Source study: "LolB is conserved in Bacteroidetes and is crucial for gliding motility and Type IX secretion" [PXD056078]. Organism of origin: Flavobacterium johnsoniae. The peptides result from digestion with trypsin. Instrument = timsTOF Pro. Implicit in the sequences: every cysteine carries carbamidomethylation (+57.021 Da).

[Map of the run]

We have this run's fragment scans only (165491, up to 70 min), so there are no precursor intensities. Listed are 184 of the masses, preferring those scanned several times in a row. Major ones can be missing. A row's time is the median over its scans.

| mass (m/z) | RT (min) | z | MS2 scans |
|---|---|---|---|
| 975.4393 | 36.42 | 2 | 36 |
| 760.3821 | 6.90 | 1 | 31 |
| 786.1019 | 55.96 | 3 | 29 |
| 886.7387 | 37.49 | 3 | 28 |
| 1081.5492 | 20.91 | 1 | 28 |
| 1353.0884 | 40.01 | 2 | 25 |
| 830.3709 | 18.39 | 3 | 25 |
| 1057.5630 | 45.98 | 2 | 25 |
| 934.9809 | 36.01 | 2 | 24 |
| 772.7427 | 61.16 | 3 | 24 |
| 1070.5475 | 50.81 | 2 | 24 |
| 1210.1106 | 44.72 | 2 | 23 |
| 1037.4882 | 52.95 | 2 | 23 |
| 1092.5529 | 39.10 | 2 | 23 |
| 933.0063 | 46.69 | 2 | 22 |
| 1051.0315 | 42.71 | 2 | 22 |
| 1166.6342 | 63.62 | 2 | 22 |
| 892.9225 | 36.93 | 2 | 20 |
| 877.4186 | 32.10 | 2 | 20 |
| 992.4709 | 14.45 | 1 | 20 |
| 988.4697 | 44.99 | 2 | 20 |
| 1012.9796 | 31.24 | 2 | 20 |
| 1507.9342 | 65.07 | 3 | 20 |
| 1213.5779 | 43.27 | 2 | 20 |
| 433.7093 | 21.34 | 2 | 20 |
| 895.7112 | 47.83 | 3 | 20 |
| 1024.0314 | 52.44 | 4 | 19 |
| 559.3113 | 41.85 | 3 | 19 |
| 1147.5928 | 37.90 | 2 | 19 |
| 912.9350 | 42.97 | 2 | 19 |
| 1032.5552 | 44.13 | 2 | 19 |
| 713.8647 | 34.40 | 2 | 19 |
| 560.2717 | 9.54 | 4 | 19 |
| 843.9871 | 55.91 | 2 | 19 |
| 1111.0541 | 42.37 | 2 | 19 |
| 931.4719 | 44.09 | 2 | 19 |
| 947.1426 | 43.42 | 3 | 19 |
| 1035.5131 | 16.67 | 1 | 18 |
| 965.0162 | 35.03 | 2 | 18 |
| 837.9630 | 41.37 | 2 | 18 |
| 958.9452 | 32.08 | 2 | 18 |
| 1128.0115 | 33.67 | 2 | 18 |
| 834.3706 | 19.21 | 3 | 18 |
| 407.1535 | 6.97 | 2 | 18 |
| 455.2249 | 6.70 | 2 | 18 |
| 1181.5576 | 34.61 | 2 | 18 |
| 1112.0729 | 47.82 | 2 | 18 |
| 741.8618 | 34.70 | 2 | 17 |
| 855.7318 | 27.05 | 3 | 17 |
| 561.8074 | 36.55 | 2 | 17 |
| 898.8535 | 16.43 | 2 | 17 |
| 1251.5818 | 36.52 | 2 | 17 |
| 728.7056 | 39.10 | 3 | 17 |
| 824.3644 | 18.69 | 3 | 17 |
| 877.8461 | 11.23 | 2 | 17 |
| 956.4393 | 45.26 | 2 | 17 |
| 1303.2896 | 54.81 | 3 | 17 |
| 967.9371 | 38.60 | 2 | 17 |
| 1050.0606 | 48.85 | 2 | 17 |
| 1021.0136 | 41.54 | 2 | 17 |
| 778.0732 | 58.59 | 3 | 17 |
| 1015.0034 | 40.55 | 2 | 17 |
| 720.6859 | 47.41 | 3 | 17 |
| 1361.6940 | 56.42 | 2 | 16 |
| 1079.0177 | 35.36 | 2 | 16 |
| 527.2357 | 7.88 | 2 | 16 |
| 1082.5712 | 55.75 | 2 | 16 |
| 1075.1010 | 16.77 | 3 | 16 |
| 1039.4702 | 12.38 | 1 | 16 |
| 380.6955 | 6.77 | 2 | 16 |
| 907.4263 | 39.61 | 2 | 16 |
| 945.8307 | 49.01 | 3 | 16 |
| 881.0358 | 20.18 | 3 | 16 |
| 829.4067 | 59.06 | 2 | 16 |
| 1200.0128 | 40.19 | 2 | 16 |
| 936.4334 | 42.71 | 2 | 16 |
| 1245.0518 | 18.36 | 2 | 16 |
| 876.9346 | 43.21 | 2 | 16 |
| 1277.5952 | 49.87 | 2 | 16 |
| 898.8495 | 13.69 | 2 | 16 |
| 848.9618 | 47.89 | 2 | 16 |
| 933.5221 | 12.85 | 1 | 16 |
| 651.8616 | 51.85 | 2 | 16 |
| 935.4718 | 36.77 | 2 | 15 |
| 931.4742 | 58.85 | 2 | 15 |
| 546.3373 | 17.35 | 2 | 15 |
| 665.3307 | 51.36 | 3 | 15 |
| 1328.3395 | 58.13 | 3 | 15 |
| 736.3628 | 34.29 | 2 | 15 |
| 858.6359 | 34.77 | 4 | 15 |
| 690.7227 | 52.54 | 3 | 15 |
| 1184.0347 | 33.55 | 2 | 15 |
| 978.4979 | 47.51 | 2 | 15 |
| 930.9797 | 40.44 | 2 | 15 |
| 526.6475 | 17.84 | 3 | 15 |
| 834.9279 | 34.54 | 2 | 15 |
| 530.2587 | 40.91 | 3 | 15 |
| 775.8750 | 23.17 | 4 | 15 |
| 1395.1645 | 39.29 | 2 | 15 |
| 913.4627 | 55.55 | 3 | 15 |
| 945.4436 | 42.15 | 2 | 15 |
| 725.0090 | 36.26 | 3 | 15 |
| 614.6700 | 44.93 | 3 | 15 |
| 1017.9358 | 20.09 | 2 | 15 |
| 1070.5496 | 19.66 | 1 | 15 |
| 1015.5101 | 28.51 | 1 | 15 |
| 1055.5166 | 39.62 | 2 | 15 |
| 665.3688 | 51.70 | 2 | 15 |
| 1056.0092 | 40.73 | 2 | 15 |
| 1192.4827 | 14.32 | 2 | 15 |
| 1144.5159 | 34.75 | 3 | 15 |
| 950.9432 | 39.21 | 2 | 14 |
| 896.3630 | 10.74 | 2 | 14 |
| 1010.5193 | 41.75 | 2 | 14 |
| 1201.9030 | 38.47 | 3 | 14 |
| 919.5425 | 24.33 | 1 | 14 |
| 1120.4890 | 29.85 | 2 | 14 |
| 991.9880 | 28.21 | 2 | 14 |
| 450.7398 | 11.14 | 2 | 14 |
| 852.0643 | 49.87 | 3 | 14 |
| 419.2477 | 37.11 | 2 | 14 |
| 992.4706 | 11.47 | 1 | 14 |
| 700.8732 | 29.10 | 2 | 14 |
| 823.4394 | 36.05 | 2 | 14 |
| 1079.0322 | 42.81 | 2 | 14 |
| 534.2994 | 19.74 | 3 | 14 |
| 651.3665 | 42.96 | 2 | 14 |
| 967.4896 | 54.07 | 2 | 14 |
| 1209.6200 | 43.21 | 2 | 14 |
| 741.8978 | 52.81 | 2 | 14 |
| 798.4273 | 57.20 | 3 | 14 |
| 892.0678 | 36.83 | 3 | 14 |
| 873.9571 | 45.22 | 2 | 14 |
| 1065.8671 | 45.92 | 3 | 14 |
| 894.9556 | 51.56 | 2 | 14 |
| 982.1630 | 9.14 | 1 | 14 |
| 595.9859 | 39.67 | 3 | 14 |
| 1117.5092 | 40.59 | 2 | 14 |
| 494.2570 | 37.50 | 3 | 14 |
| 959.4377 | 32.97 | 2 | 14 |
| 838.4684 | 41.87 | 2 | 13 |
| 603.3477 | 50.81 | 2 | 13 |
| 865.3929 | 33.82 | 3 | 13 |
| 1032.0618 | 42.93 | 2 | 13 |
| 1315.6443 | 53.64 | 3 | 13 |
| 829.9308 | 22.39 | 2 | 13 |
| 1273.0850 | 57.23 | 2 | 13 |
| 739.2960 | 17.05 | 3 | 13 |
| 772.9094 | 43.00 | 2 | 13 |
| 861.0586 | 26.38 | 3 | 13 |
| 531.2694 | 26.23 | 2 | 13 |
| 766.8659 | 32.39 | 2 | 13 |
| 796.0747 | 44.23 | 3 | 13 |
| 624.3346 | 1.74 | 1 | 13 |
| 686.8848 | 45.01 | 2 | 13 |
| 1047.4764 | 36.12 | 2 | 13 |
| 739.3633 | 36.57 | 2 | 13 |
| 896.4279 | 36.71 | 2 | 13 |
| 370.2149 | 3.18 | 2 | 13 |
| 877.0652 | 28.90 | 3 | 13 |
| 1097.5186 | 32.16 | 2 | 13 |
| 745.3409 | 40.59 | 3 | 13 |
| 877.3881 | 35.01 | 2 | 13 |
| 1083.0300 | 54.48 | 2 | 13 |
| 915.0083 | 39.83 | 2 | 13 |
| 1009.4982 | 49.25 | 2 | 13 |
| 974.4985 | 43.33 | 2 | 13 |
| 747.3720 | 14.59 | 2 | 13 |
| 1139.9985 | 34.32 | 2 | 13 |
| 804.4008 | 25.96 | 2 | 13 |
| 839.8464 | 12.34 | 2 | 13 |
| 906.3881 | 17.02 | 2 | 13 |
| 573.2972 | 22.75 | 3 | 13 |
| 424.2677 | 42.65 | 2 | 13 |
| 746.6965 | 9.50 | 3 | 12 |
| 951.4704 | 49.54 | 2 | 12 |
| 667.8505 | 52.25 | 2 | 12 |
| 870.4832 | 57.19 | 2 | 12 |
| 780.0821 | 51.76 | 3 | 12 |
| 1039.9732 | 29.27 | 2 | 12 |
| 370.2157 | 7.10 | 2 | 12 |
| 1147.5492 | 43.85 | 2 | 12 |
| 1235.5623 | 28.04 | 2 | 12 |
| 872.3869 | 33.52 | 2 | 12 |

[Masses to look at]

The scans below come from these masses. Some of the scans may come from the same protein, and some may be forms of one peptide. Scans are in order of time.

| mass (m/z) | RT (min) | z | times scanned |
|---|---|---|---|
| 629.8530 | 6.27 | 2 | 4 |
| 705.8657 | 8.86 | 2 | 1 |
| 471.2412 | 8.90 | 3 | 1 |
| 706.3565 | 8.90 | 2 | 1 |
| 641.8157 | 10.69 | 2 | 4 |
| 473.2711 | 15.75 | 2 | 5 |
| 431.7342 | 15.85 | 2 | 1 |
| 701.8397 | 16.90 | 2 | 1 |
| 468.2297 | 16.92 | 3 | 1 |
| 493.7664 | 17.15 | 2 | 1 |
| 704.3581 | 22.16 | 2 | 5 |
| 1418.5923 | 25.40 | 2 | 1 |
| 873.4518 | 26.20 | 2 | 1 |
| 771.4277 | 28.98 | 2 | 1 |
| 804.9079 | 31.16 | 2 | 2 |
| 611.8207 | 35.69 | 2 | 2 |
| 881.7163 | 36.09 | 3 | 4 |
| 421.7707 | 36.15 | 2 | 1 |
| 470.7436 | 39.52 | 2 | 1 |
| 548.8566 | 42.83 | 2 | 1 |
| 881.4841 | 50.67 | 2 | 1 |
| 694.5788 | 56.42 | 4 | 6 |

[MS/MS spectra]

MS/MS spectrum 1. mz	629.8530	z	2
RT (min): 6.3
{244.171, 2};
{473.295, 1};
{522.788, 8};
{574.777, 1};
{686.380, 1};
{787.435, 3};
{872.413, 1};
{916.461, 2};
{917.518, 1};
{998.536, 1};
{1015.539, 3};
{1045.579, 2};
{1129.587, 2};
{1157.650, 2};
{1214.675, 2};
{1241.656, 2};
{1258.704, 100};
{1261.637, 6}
Assignments:
686.380,y(6)
787.435,y(7)
916.461,y(8)
522.788,y(9)^2+
1157.650,y(10)
1015.539,b(9)
1258.704,p
Best candidate: TLKETNEKAPK
How sure: 90%
Protein: Colicin import membrane protein (Fjoh_0540, A5FMK2)

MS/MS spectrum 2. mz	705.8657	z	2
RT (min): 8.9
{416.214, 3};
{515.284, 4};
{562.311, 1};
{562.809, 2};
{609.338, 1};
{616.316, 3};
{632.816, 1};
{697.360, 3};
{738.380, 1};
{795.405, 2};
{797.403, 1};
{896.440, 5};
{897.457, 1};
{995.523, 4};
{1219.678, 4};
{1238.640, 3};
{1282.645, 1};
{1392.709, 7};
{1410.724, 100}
Assignments:
609.338,y(5)
738.380,y(6)
795.405,y(7)
896.440,y(8)
995.523,y(9)
562.311,y(10)^2+
1238.640,y(11)
416.214,b(4)
515.284,b(5)
632.816,b(12)^2+
697.360,p-NH3^2+
1410.724,p
Best candidate: TADKVTGEYNGKK
How sure: 99%
Protein: Colicin import membrane protein (Fjoh_0540, A5FMK2)

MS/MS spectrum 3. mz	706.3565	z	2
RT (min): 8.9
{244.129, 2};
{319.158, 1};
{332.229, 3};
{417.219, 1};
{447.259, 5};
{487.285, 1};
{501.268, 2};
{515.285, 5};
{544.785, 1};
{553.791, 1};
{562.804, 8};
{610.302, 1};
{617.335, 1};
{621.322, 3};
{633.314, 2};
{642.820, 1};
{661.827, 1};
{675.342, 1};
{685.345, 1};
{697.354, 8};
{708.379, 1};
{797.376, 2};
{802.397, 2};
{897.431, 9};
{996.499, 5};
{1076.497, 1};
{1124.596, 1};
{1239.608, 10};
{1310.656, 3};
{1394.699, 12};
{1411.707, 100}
Compared with scan 2, the neutral mass is about 0.98 Da heavier. Recurring here: that scan's b(5). Moved by the same mass, divided by the ion's charge: scan 2's b(12)^2+ to 633.314, y(8) to 897.431, y(9) to 996.499, y(10)^2+ to 562.804, y(11) to 1239.608.
Assignments:
332.229,y(3)
447.259,y(4)
897.431,y(8)
996.499,y(9)
1124.596,y(10)
562.804,y(10)^2+
1239.608,y(11)
1310.656,y(12)
515.285,b(5)
802.397,b(8)
633.314,b(12)^2+
553.791,y(10)-H2O^2+
487.285,a(5)
697.354,p-H2O^2+
1411.707,p
Best candidate: TADKVTGEYN[+0.9840]GKK
How sure: 98%
Protein: Colicin import membrane protein (Fjoh_0540, A5FMK2)

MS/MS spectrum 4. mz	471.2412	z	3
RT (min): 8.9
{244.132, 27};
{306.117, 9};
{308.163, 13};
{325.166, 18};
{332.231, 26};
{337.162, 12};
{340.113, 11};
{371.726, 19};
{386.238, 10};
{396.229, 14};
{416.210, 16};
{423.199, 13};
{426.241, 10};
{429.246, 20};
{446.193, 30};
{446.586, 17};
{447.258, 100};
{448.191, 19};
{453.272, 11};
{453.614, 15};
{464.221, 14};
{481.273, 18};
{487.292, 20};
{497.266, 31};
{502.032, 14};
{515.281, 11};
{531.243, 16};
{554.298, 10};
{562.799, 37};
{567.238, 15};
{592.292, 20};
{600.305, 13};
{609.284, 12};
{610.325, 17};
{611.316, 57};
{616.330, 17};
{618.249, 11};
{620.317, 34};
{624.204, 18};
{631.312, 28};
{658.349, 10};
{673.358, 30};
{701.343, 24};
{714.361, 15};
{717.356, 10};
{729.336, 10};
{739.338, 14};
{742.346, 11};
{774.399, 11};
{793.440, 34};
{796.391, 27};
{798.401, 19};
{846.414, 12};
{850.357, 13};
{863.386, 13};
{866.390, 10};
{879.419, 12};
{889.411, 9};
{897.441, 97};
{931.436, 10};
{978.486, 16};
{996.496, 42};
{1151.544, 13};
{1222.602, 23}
The same neutral mass as scan 3, in a different charge state and at about the same time. Shared peaks include that scan's b(5), y(3), y(4), y(8), y(9) and y(10)^2+.
Assignments:
332.231,y(3)
447.258,y(4)
610.325,y(5)
796.391,y(7)
897.441,y(8)
996.496,y(9)
562.799,y(10)^2+
620.317,y(11)^2+
416.210,b(4)
515.281,b(5)
616.330,b(6)
673.358,b(7)
429.246,y(4)-H2O
879.419,y(8)-H2O
978.486,y(9)-H2O
554.298,y(10)-NH3^2+
1222.602,y(11)-NH3
611.316,y(11)-H2O^2+
497.266,b(5)-H2O
487.292,a(5)
244.132,internal-DK
Best candidate: TADKVTGEYN[+0.9840]GKK
How sure: 98%
Protein: Colicin import membrane protein (Fjoh_0540, A5FMK2)

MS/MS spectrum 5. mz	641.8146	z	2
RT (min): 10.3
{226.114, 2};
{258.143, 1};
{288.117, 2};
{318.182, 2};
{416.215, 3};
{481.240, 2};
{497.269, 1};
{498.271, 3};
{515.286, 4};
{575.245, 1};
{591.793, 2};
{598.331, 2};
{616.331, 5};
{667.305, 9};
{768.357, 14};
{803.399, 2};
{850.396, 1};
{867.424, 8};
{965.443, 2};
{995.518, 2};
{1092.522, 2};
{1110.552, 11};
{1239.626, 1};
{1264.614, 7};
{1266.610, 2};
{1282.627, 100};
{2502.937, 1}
Relative to scan 2, this peptide measures about 128.10 Da lighter. Shared peaks include scan 2's b(4) and b(5). Shifted by that mass, divided by the ion's charge: scan 2's y(5) to 481.240 (y(4) here), y(7) to 667.305 (y(6) here), y(9) to 867.424 (y(8) here), y(10)^2+ to 498.271 (y(9)^2+ here), y(11) to 1110.552 (y(10) here).
Assignments:
318.182,y(3)
481.240,y(4)
667.305,y(6)
768.357,y(7)
867.424,y(8)
995.518,y(9)
498.271,y(9)^2+
1110.552,y(10)
288.117,b(3)
416.215,b(4)
515.286,b(5)
616.331,b(6)
965.443,b(9)
850.396,y(8)-NH3
1092.522,y(10)-H2O
497.269,b(5)-H2O
598.331,b(6)-H2O
1282.627,p
258.143,internal-VTG
Best candidate: TADKVTGEYNGK
How sure: 99%
Protein: Colicin import membrane protein (Fjoh_0540, A5FMK2)

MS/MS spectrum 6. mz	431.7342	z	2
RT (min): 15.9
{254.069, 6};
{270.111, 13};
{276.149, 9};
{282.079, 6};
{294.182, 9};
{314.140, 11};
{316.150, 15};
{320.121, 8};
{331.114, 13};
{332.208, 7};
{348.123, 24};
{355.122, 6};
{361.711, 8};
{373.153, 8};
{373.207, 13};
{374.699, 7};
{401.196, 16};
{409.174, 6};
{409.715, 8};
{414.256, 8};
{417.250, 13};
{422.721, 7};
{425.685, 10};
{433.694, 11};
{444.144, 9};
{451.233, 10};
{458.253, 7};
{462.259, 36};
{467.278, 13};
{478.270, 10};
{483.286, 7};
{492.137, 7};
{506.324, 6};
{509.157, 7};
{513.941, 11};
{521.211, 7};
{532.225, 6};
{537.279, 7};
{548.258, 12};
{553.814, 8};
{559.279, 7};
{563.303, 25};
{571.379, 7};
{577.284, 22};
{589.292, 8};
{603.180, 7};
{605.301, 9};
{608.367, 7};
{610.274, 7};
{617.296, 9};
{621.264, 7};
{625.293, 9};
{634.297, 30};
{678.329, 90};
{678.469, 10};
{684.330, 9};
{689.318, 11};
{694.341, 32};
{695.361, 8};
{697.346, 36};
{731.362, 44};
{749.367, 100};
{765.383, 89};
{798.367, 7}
Assignments:
462.259,y(4)
577.284,y(5)
678.329,y(6)
749.367,y(7)
401.196,b(4)
559.279,y(5)-H2O
731.362,y(7)-H2O
373.207,a(4)
422.721,p-H2O^2+
316.150,internal-DLS
Best candidate: IATDLSDK
How sure: 90%
Protein: UDP-N-acetylmuramoyl-L-alanyl-D-glutamate--2,6-diaminopimelate ligase (murE, A5FIX9)
Likely interfering peptide: VAMSEVTK/2 at m/z 432.73, with y(5) 563.303, b(6) 617.296, y(6) 694.341, y(7) 765.383

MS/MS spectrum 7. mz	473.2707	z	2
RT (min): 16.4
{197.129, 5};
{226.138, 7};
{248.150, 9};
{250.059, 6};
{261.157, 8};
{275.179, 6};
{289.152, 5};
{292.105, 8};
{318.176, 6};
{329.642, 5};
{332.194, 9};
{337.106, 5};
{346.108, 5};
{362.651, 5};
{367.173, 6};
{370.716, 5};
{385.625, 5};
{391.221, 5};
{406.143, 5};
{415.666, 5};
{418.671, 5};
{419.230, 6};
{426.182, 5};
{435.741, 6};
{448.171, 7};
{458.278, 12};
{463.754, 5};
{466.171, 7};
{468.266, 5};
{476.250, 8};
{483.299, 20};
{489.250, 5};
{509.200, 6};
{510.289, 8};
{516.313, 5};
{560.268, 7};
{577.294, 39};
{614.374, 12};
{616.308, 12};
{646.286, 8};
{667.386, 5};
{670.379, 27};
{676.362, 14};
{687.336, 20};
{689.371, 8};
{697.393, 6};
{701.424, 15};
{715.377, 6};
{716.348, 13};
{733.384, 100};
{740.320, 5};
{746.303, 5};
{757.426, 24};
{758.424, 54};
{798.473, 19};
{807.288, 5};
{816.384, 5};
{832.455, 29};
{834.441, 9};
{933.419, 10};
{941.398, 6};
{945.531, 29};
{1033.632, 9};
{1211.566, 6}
Assignments:
318.176,y(3)
419.230,y(4)
476.250,y(5)
577.294,y(6)
289.152,y(6)^2+
676.362,y(7)
733.384,y(8)
832.455,y(9)
560.268,y(6)-NH3
715.377,y(8)-H2O
716.348,y(8)-NH3
Best candidate: LVGVTGTNGK
How sure: 99%
Protein: UDP-N-acetylmuramoyl-L-alanyl-D-glutamate--2,6-diaminopimelate ligase (murE, A5FIX9)

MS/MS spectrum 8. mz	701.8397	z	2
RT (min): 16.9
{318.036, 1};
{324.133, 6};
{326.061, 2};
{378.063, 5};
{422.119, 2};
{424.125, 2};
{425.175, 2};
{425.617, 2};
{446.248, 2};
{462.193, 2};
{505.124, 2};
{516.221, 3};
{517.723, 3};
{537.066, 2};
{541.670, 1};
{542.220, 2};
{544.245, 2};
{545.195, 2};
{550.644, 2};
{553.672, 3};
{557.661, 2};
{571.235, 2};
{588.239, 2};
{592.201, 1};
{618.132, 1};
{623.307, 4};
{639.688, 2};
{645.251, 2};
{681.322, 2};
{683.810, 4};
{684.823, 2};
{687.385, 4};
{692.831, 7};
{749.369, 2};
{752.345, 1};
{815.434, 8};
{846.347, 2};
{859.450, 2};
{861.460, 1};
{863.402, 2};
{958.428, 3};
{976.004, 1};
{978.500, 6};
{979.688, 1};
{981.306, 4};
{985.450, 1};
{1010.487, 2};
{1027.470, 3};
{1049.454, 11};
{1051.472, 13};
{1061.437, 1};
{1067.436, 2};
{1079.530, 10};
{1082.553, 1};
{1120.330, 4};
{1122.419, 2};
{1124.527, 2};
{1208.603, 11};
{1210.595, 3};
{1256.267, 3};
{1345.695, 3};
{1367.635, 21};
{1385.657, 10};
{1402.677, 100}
Assignments:
687.385,y(6)
815.434,y(7)
978.500,y(8)
1079.530,y(9)
1208.603,y(10)
324.133,b(3)
425.175,b(4)
588.239,b(5)
958.428,b(8)
692.831,p-H2O^2+
1402.677,p
Best candidate: GHETYQEINGVR
How sure: 99%
Protein: UDP-N-acetylmuramoyl-L-alanyl-D-glutamate--2,6-diaminopimelate ligase (murE, A5FIX9)

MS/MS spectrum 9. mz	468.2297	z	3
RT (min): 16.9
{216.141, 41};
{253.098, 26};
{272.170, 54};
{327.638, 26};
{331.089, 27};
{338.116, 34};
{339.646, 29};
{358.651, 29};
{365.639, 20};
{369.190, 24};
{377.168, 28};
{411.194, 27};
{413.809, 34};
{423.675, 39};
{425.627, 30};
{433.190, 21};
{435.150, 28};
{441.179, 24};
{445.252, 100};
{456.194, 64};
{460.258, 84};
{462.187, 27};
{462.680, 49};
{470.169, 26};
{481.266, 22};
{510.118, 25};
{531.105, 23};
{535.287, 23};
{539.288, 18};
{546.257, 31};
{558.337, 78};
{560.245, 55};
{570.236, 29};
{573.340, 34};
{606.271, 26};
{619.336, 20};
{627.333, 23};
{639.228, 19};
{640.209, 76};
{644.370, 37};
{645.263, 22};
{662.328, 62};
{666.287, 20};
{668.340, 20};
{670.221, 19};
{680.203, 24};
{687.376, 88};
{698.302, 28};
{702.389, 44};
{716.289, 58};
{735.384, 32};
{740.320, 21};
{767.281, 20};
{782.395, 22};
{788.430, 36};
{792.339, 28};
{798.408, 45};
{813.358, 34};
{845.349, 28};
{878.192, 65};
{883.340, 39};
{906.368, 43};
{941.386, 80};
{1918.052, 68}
Assignments:
445.252,y(4)
558.337,y(5)
687.376,y(6)
716.289,b(6)
358.651,b(6)^2+
845.349,b(7)
798.408,y(7)-NH3
570.236,b(5)-H2O
698.302,b(6)-H2O
941.386,b(8)-NH3
606.271,b(11)-NH3^2+
Best candidate: GHETYQEINGVR
How sure: 90%
Protein: UDP-N-acetylmuramoyl-L-alanyl-D-glutamate--2,6-diaminopimelate ligase (murE, A5FIX9)

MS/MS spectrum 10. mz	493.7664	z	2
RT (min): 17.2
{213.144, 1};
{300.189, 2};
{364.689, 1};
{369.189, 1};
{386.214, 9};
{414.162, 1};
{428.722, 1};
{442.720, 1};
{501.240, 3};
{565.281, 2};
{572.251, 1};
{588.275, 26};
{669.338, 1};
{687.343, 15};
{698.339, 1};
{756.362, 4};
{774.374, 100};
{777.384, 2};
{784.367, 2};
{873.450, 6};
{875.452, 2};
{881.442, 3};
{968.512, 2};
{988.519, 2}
Assignments:
386.214,y(3)
501.240,y(4)
588.275,y(5)
369.189,y(3)-NH3
698.339,b(7)-NH3
414.162,internal-SDNP
Best candidate: AILTSDNPR
How sure: 90%
Protein: UDP-N-acetylmuramoyl-L-alanyl-D-glutamate--2,6-diaminopimelate ligase (murE, A5FIX9)

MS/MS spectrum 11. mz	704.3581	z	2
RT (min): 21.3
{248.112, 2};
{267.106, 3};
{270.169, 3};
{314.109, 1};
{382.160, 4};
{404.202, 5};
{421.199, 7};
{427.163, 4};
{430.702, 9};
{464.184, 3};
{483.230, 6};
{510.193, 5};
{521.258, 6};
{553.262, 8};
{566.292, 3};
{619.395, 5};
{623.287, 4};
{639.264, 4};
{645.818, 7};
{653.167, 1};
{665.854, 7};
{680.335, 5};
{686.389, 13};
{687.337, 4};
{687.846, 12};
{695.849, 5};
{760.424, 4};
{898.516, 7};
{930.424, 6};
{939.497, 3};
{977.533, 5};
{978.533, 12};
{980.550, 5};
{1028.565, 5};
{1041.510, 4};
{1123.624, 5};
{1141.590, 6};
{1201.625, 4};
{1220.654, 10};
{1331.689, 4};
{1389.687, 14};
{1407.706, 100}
Assignments:
898.516,y(8)
1141.590,y(10)
267.106,b(2)
510.193,b(4)
623.287,b(5)
421.199,b(7)-H2O^2+
1041.510,b(9)-H2O
521.258,b(9)-H2O^2+
695.849,p-NH3^2+
1407.706,p
Best candidate: EHNEIVHSIMAK
How sure: 90%
Protein: 4Fe-4S ferredoxin, iron-sulfur binding domain protein (Fjoh_4211, A5FC58)

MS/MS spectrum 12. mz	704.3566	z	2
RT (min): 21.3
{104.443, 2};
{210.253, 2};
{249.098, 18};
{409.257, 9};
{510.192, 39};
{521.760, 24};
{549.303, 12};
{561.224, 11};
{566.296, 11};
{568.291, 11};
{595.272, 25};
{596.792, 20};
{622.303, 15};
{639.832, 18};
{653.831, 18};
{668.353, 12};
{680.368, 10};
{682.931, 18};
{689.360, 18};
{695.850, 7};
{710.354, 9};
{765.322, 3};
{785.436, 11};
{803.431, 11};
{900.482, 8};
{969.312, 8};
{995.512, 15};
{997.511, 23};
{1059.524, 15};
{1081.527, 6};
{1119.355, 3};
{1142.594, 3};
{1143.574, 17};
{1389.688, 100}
Assignments:
549.303,y(5)
785.436,y(7)
639.832,y(11)^2+
510.192,b(4)
1059.524,b(9)
668.353,y(6)-H2O
249.098,b(2)-H2O
622.303,b(11)-H2O^2+
Best candidate: EHNEIVHSIMAK
How sure: 90%
Protein: 4Fe-4S ferredoxin, iron-sulfur binding domain protein (Fjoh_4211, A5FC58)

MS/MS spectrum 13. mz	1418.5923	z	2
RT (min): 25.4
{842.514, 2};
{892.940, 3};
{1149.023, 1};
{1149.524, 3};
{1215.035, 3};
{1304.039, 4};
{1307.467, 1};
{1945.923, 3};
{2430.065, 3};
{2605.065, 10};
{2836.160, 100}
Assignments: no ion series assigned
Best candidate: unidentified

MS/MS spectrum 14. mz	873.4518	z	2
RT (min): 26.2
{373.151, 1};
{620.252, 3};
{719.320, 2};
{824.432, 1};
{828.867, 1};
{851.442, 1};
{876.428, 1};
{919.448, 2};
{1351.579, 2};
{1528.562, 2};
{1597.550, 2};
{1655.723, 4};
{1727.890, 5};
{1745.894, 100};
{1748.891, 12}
Assignments:
620.252,y(6)
719.320,y(7)
919.448,y(9)
1745.894,p
Best candidate: TKNEQLITVVGCGGNR
How sure: 60%
Alternative assignments: something unlisted [40%]
Protein: UDP-N-acetylmuramoyl-L-alanyl-D-glutamate--2,6-diaminopimelate ligase (murE, A5FIX9), if the peptide is right

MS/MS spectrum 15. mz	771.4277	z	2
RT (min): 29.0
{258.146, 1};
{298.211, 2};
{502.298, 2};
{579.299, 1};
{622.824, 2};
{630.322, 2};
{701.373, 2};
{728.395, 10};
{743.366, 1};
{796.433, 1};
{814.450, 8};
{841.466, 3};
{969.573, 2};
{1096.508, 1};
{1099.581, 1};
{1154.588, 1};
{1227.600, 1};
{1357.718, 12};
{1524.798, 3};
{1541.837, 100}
Assignments:
502.298,y(4)
728.395,y(6)
969.573,y(8)
622.824,y(10)^2+
1357.718,y(11)
298.211,b(3)
701.373,b(6)
814.450,b(7)
1154.588,b(10)
258.146,y(2)-NH3
1227.600,y(10)-NH3
796.433,b(7)-H2O
1541.837,p
Best candidate: AIICDKLPENIQK
How sure: 99%
Protein: UDP-N-acetylmuramoyl-L-alanyl-D-glutamate--2,6-diaminopimelate ligase (murE, A5FIX9)

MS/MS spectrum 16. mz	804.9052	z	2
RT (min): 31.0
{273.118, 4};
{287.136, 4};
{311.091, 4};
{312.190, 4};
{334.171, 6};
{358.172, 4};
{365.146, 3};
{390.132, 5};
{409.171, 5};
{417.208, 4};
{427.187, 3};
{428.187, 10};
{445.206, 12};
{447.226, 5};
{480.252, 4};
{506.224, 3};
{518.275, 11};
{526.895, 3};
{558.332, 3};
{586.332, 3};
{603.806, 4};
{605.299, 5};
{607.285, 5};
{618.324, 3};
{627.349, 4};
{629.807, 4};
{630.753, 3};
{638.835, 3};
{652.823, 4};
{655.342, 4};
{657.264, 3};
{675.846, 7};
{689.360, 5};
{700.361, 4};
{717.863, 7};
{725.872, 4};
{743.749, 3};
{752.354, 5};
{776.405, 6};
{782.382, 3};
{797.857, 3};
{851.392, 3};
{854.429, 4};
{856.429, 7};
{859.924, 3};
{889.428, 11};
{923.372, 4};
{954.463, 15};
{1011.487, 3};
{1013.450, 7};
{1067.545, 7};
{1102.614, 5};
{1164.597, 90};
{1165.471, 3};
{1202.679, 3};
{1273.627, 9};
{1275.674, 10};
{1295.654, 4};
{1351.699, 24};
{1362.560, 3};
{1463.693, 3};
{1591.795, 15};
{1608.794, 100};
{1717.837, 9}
Assignments:
518.275,y(4)
605.299,y(5)
954.463,y(8)
1067.545,y(9)
1164.597,y(10)
725.872,y(13)^2+
445.206,b(5)
655.342,b(7)
427.187,b(5)-H2O
417.208,a(5)
627.349,a(7)
1608.794,p
287.136,internal-TGQ
312.190,internal-PIT
358.172,internal-ATGQ
Best candidate: SATGQPITTFSSHFK
How sure: 90%
Protein: 4Fe-4S ferredoxin, iron-sulfur binding domain protein (Fjoh_4211, A5FC58)

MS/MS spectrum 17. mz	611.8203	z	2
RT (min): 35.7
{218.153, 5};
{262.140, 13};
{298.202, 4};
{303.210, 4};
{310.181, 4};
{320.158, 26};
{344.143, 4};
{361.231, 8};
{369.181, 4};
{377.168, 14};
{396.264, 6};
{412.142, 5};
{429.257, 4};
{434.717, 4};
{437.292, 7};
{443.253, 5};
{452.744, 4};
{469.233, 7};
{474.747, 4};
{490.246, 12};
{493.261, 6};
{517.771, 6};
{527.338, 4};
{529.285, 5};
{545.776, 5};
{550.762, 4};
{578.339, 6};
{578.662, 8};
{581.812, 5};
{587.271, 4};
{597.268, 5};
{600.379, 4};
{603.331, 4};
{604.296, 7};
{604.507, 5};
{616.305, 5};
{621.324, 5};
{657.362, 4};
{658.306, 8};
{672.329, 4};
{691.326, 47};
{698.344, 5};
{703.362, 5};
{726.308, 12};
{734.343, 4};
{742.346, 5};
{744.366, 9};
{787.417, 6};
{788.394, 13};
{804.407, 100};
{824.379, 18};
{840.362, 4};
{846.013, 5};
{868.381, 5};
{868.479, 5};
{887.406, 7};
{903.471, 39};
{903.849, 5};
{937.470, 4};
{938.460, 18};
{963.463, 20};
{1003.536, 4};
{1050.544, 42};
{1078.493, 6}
Assignments:
262.140,y(2)
377.168,y(3)
490.246,y(4)
604.296,y(5)
691.326,y(6)
804.407,y(7)
903.471,y(8)
1050.544,y(9)
320.158,b(3)
587.271,y(5)-NH3
344.143,internal-IDD
Best candidate: TAFVLSNIDDK
How sure: 99%
Protein: UDP-N-acetylmuramoyl-L-alanyl-D-glutamate--2,6-diaminopimelate ligase (murE, A5FIX9)

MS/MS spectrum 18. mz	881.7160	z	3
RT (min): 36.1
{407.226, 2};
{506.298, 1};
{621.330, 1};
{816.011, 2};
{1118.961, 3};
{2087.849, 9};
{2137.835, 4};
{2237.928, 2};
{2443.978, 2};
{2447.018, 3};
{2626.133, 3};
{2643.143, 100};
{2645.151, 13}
Assignments: no ion series assigned
Best candidate: no confident match

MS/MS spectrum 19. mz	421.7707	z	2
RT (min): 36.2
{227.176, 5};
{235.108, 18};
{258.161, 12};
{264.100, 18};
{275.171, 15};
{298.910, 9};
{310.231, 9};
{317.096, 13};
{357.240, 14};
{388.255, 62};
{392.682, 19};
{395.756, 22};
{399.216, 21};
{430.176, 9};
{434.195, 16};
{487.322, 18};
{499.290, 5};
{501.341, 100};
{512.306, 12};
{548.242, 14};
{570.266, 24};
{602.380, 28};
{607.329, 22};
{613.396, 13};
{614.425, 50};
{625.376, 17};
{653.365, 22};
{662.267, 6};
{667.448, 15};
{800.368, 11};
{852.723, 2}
Assignments:
275.171,y(3)
388.255,y(4)
501.341,y(5)
614.425,y(6)
Best candidate: DIILIAGK
How sure: 90%
Protein: UDP-N-acetylmuramoyl-L-alanyl-D-glutamate--2,6-diaminopimelate ligase (murE, A5FIX9)

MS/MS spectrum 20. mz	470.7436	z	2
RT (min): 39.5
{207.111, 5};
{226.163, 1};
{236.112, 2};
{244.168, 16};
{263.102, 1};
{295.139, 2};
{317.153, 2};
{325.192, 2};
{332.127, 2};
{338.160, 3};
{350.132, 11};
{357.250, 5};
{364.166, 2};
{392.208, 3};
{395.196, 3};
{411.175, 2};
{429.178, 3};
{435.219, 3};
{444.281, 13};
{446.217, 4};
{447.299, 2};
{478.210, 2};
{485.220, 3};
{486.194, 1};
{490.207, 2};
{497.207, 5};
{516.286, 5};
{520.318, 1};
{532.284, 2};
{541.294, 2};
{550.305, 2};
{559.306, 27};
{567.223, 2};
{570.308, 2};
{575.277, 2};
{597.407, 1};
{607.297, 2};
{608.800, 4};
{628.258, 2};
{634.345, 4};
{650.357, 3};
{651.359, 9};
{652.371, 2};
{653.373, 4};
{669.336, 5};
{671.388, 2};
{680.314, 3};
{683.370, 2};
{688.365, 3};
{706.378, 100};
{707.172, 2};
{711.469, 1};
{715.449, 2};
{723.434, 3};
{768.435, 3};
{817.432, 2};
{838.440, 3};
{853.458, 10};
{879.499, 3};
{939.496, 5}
Assignments:
244.168,y(2)
357.250,y(3)
444.281,y(4)
559.306,y(5)
706.378,y(6)
853.458,y(7)
497.207,b(4)
541.294,y(5)-H2O
688.365,y(6)-H2O
364.166,b(3)-H2O
207.111,a(2)
263.102,internal-FD
Best candidate: SFFDSLPK
How sure: 99%
Protein: UDP-N-acetylmuramoyl-L-alanyl-D-glutamate--2,6-diaminopimelate ligase (murE, A5FIX9)

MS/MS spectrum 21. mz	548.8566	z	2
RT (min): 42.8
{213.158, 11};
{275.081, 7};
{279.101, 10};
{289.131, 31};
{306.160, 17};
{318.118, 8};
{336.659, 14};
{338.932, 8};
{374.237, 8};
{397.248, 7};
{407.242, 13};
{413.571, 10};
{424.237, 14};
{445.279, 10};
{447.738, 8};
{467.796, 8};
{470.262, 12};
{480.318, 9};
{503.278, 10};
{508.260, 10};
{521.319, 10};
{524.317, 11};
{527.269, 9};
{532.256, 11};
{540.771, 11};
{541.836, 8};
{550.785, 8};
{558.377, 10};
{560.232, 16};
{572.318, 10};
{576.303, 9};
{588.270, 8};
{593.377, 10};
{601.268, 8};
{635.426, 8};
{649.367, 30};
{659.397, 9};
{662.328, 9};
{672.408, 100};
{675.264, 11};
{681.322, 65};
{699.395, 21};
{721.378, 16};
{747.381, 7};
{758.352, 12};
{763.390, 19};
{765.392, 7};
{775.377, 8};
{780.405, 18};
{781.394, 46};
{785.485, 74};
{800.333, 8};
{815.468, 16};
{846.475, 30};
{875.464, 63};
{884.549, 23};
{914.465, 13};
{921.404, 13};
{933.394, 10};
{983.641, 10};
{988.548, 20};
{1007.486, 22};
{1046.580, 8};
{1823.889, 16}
Assignments: no ion series assigned
Best candidate: no reliable match

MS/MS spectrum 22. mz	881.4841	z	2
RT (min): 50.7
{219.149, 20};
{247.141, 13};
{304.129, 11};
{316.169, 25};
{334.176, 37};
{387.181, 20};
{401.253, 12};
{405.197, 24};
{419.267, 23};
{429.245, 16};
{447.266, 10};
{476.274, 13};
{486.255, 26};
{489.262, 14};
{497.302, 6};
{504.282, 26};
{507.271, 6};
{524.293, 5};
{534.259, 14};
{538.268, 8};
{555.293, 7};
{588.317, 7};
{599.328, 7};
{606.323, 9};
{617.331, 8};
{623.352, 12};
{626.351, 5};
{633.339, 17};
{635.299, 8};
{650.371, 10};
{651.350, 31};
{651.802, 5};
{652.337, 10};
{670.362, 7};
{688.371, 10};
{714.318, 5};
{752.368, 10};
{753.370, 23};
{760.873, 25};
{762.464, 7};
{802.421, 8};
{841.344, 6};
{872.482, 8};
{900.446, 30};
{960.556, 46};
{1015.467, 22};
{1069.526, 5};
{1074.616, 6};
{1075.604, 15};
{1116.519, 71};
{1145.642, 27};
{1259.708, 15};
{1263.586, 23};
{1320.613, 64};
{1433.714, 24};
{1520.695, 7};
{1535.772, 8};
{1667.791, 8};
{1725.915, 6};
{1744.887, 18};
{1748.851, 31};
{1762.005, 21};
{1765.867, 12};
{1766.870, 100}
Assignments:
762.464,y(7)
960.556,y(9)
1145.642,y(11)
304.129,b(3)
617.331,b(6)
688.371,b(7)
802.421,b(8)
599.328,b(6)-H2O
670.362,b(7)-H2O
872.482,p-H2O^2+
Best candidate: TMATVLANPTIFNIAGK
How sure: 90%
Protein: 4Fe-4S ferredoxin, iron-sulfur binding domain protein (Fjoh_4211, A5FC58)

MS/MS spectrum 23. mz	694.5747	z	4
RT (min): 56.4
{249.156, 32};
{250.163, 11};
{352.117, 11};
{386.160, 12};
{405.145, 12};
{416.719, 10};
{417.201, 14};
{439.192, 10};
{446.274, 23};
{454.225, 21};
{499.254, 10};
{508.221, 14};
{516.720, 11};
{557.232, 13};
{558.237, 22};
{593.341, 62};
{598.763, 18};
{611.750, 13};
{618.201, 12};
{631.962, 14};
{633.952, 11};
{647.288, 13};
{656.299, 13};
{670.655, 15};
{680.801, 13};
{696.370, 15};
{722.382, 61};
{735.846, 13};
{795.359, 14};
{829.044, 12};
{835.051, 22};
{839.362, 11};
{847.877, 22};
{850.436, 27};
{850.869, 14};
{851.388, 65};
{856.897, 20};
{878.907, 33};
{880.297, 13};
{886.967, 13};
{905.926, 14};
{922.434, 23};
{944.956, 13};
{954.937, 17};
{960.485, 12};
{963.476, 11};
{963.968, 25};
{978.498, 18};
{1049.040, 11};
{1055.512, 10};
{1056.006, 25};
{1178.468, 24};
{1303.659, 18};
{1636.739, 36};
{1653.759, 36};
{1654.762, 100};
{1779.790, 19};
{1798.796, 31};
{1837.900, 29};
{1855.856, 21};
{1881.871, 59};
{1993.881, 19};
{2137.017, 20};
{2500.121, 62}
Assignments: no ion series assigned
Best candidate: not identified

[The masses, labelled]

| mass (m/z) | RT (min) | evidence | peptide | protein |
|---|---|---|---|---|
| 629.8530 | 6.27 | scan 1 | TLKETNEKAPK | Colicin import membrane protein (A5FMK2) |
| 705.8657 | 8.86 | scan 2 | TADKVTGEYNGKK | Colicin import membrane protein (A5FMK2) |
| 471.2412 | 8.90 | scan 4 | TADKVTGEYN[+0.9840]GKK | Colicin import membrane protein (A5FMK2) |
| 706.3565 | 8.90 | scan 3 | TADKVTGEYN[+0.9840]GKK | Colicin import membrane protein (A5FMK2) |
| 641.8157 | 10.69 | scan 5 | TADKVTGEYNGK | Colicin import membrane protein (A5FMK2) |
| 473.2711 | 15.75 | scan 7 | LVGVTGTNGK | murE |
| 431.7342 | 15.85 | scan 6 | IATDLSDK | murE |
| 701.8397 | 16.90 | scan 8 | GHETYQEINGVR | murE |
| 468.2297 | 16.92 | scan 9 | GHETYQEINGVR | murE |
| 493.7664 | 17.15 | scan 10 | AILTSDNPR | murE |
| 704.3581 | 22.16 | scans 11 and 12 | EHNEIVHSIMAK | 4Fe-4S ferredoxin, iron-sulfur binding domain protein (A5FC58) |
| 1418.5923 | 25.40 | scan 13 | unknown | - |
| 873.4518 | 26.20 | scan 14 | TKNEQLITVVGCGGNR (uncertain) | murE, if the peptide is right |
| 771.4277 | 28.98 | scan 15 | AIICDKLPENIQK | murE |
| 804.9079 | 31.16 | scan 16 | SATGQPITTFSSHFK | 4Fe-4S ferredoxin, iron-sulfur binding domain protein (A5FC58) |
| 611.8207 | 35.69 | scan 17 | TAFVLSNIDDK | murE |
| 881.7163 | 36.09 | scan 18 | unknown | - |
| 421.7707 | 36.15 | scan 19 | DIILIAGK | murE |
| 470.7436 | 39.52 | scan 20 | SFFDSLPK | murE |
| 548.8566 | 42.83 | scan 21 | unknown | - |
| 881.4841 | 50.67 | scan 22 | TMATVLANPTIFNIAGK | 4Fe-4S ferredoxin, iron-sulfur binding domain protein (A5FC58) |
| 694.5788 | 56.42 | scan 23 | unknown | - |

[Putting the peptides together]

- Scans 1, 2, 3, 4 and 5: 3 peptides of Colicin import membrane protein (Fjoh_0540, A5FMK2). These scans cover residues 131-154 of its 177 residues.
- Scans 6, 7, 8, 9, 10, 15, 17, 19 and 20: 8 peptides of UDP-N-acetylmuramoyl-L-alanyl-D-glutamate--2,6-diaminopimelate ligase (murE, A5FIX9). These scans cover residues 64-76, 107-116, 223-241, 390-406 and 450-469 of its 487 residues. Scan 14 may belong here too.
- Scans 11, 12, 16 and 22: 3 peptides of 4Fe-4S ferredoxin, iron-sulfur binding domain protein (Fjoh_4211, A5FC58). These scans cover residues 91-102, 261-275 and 399-415 of its 467 residues.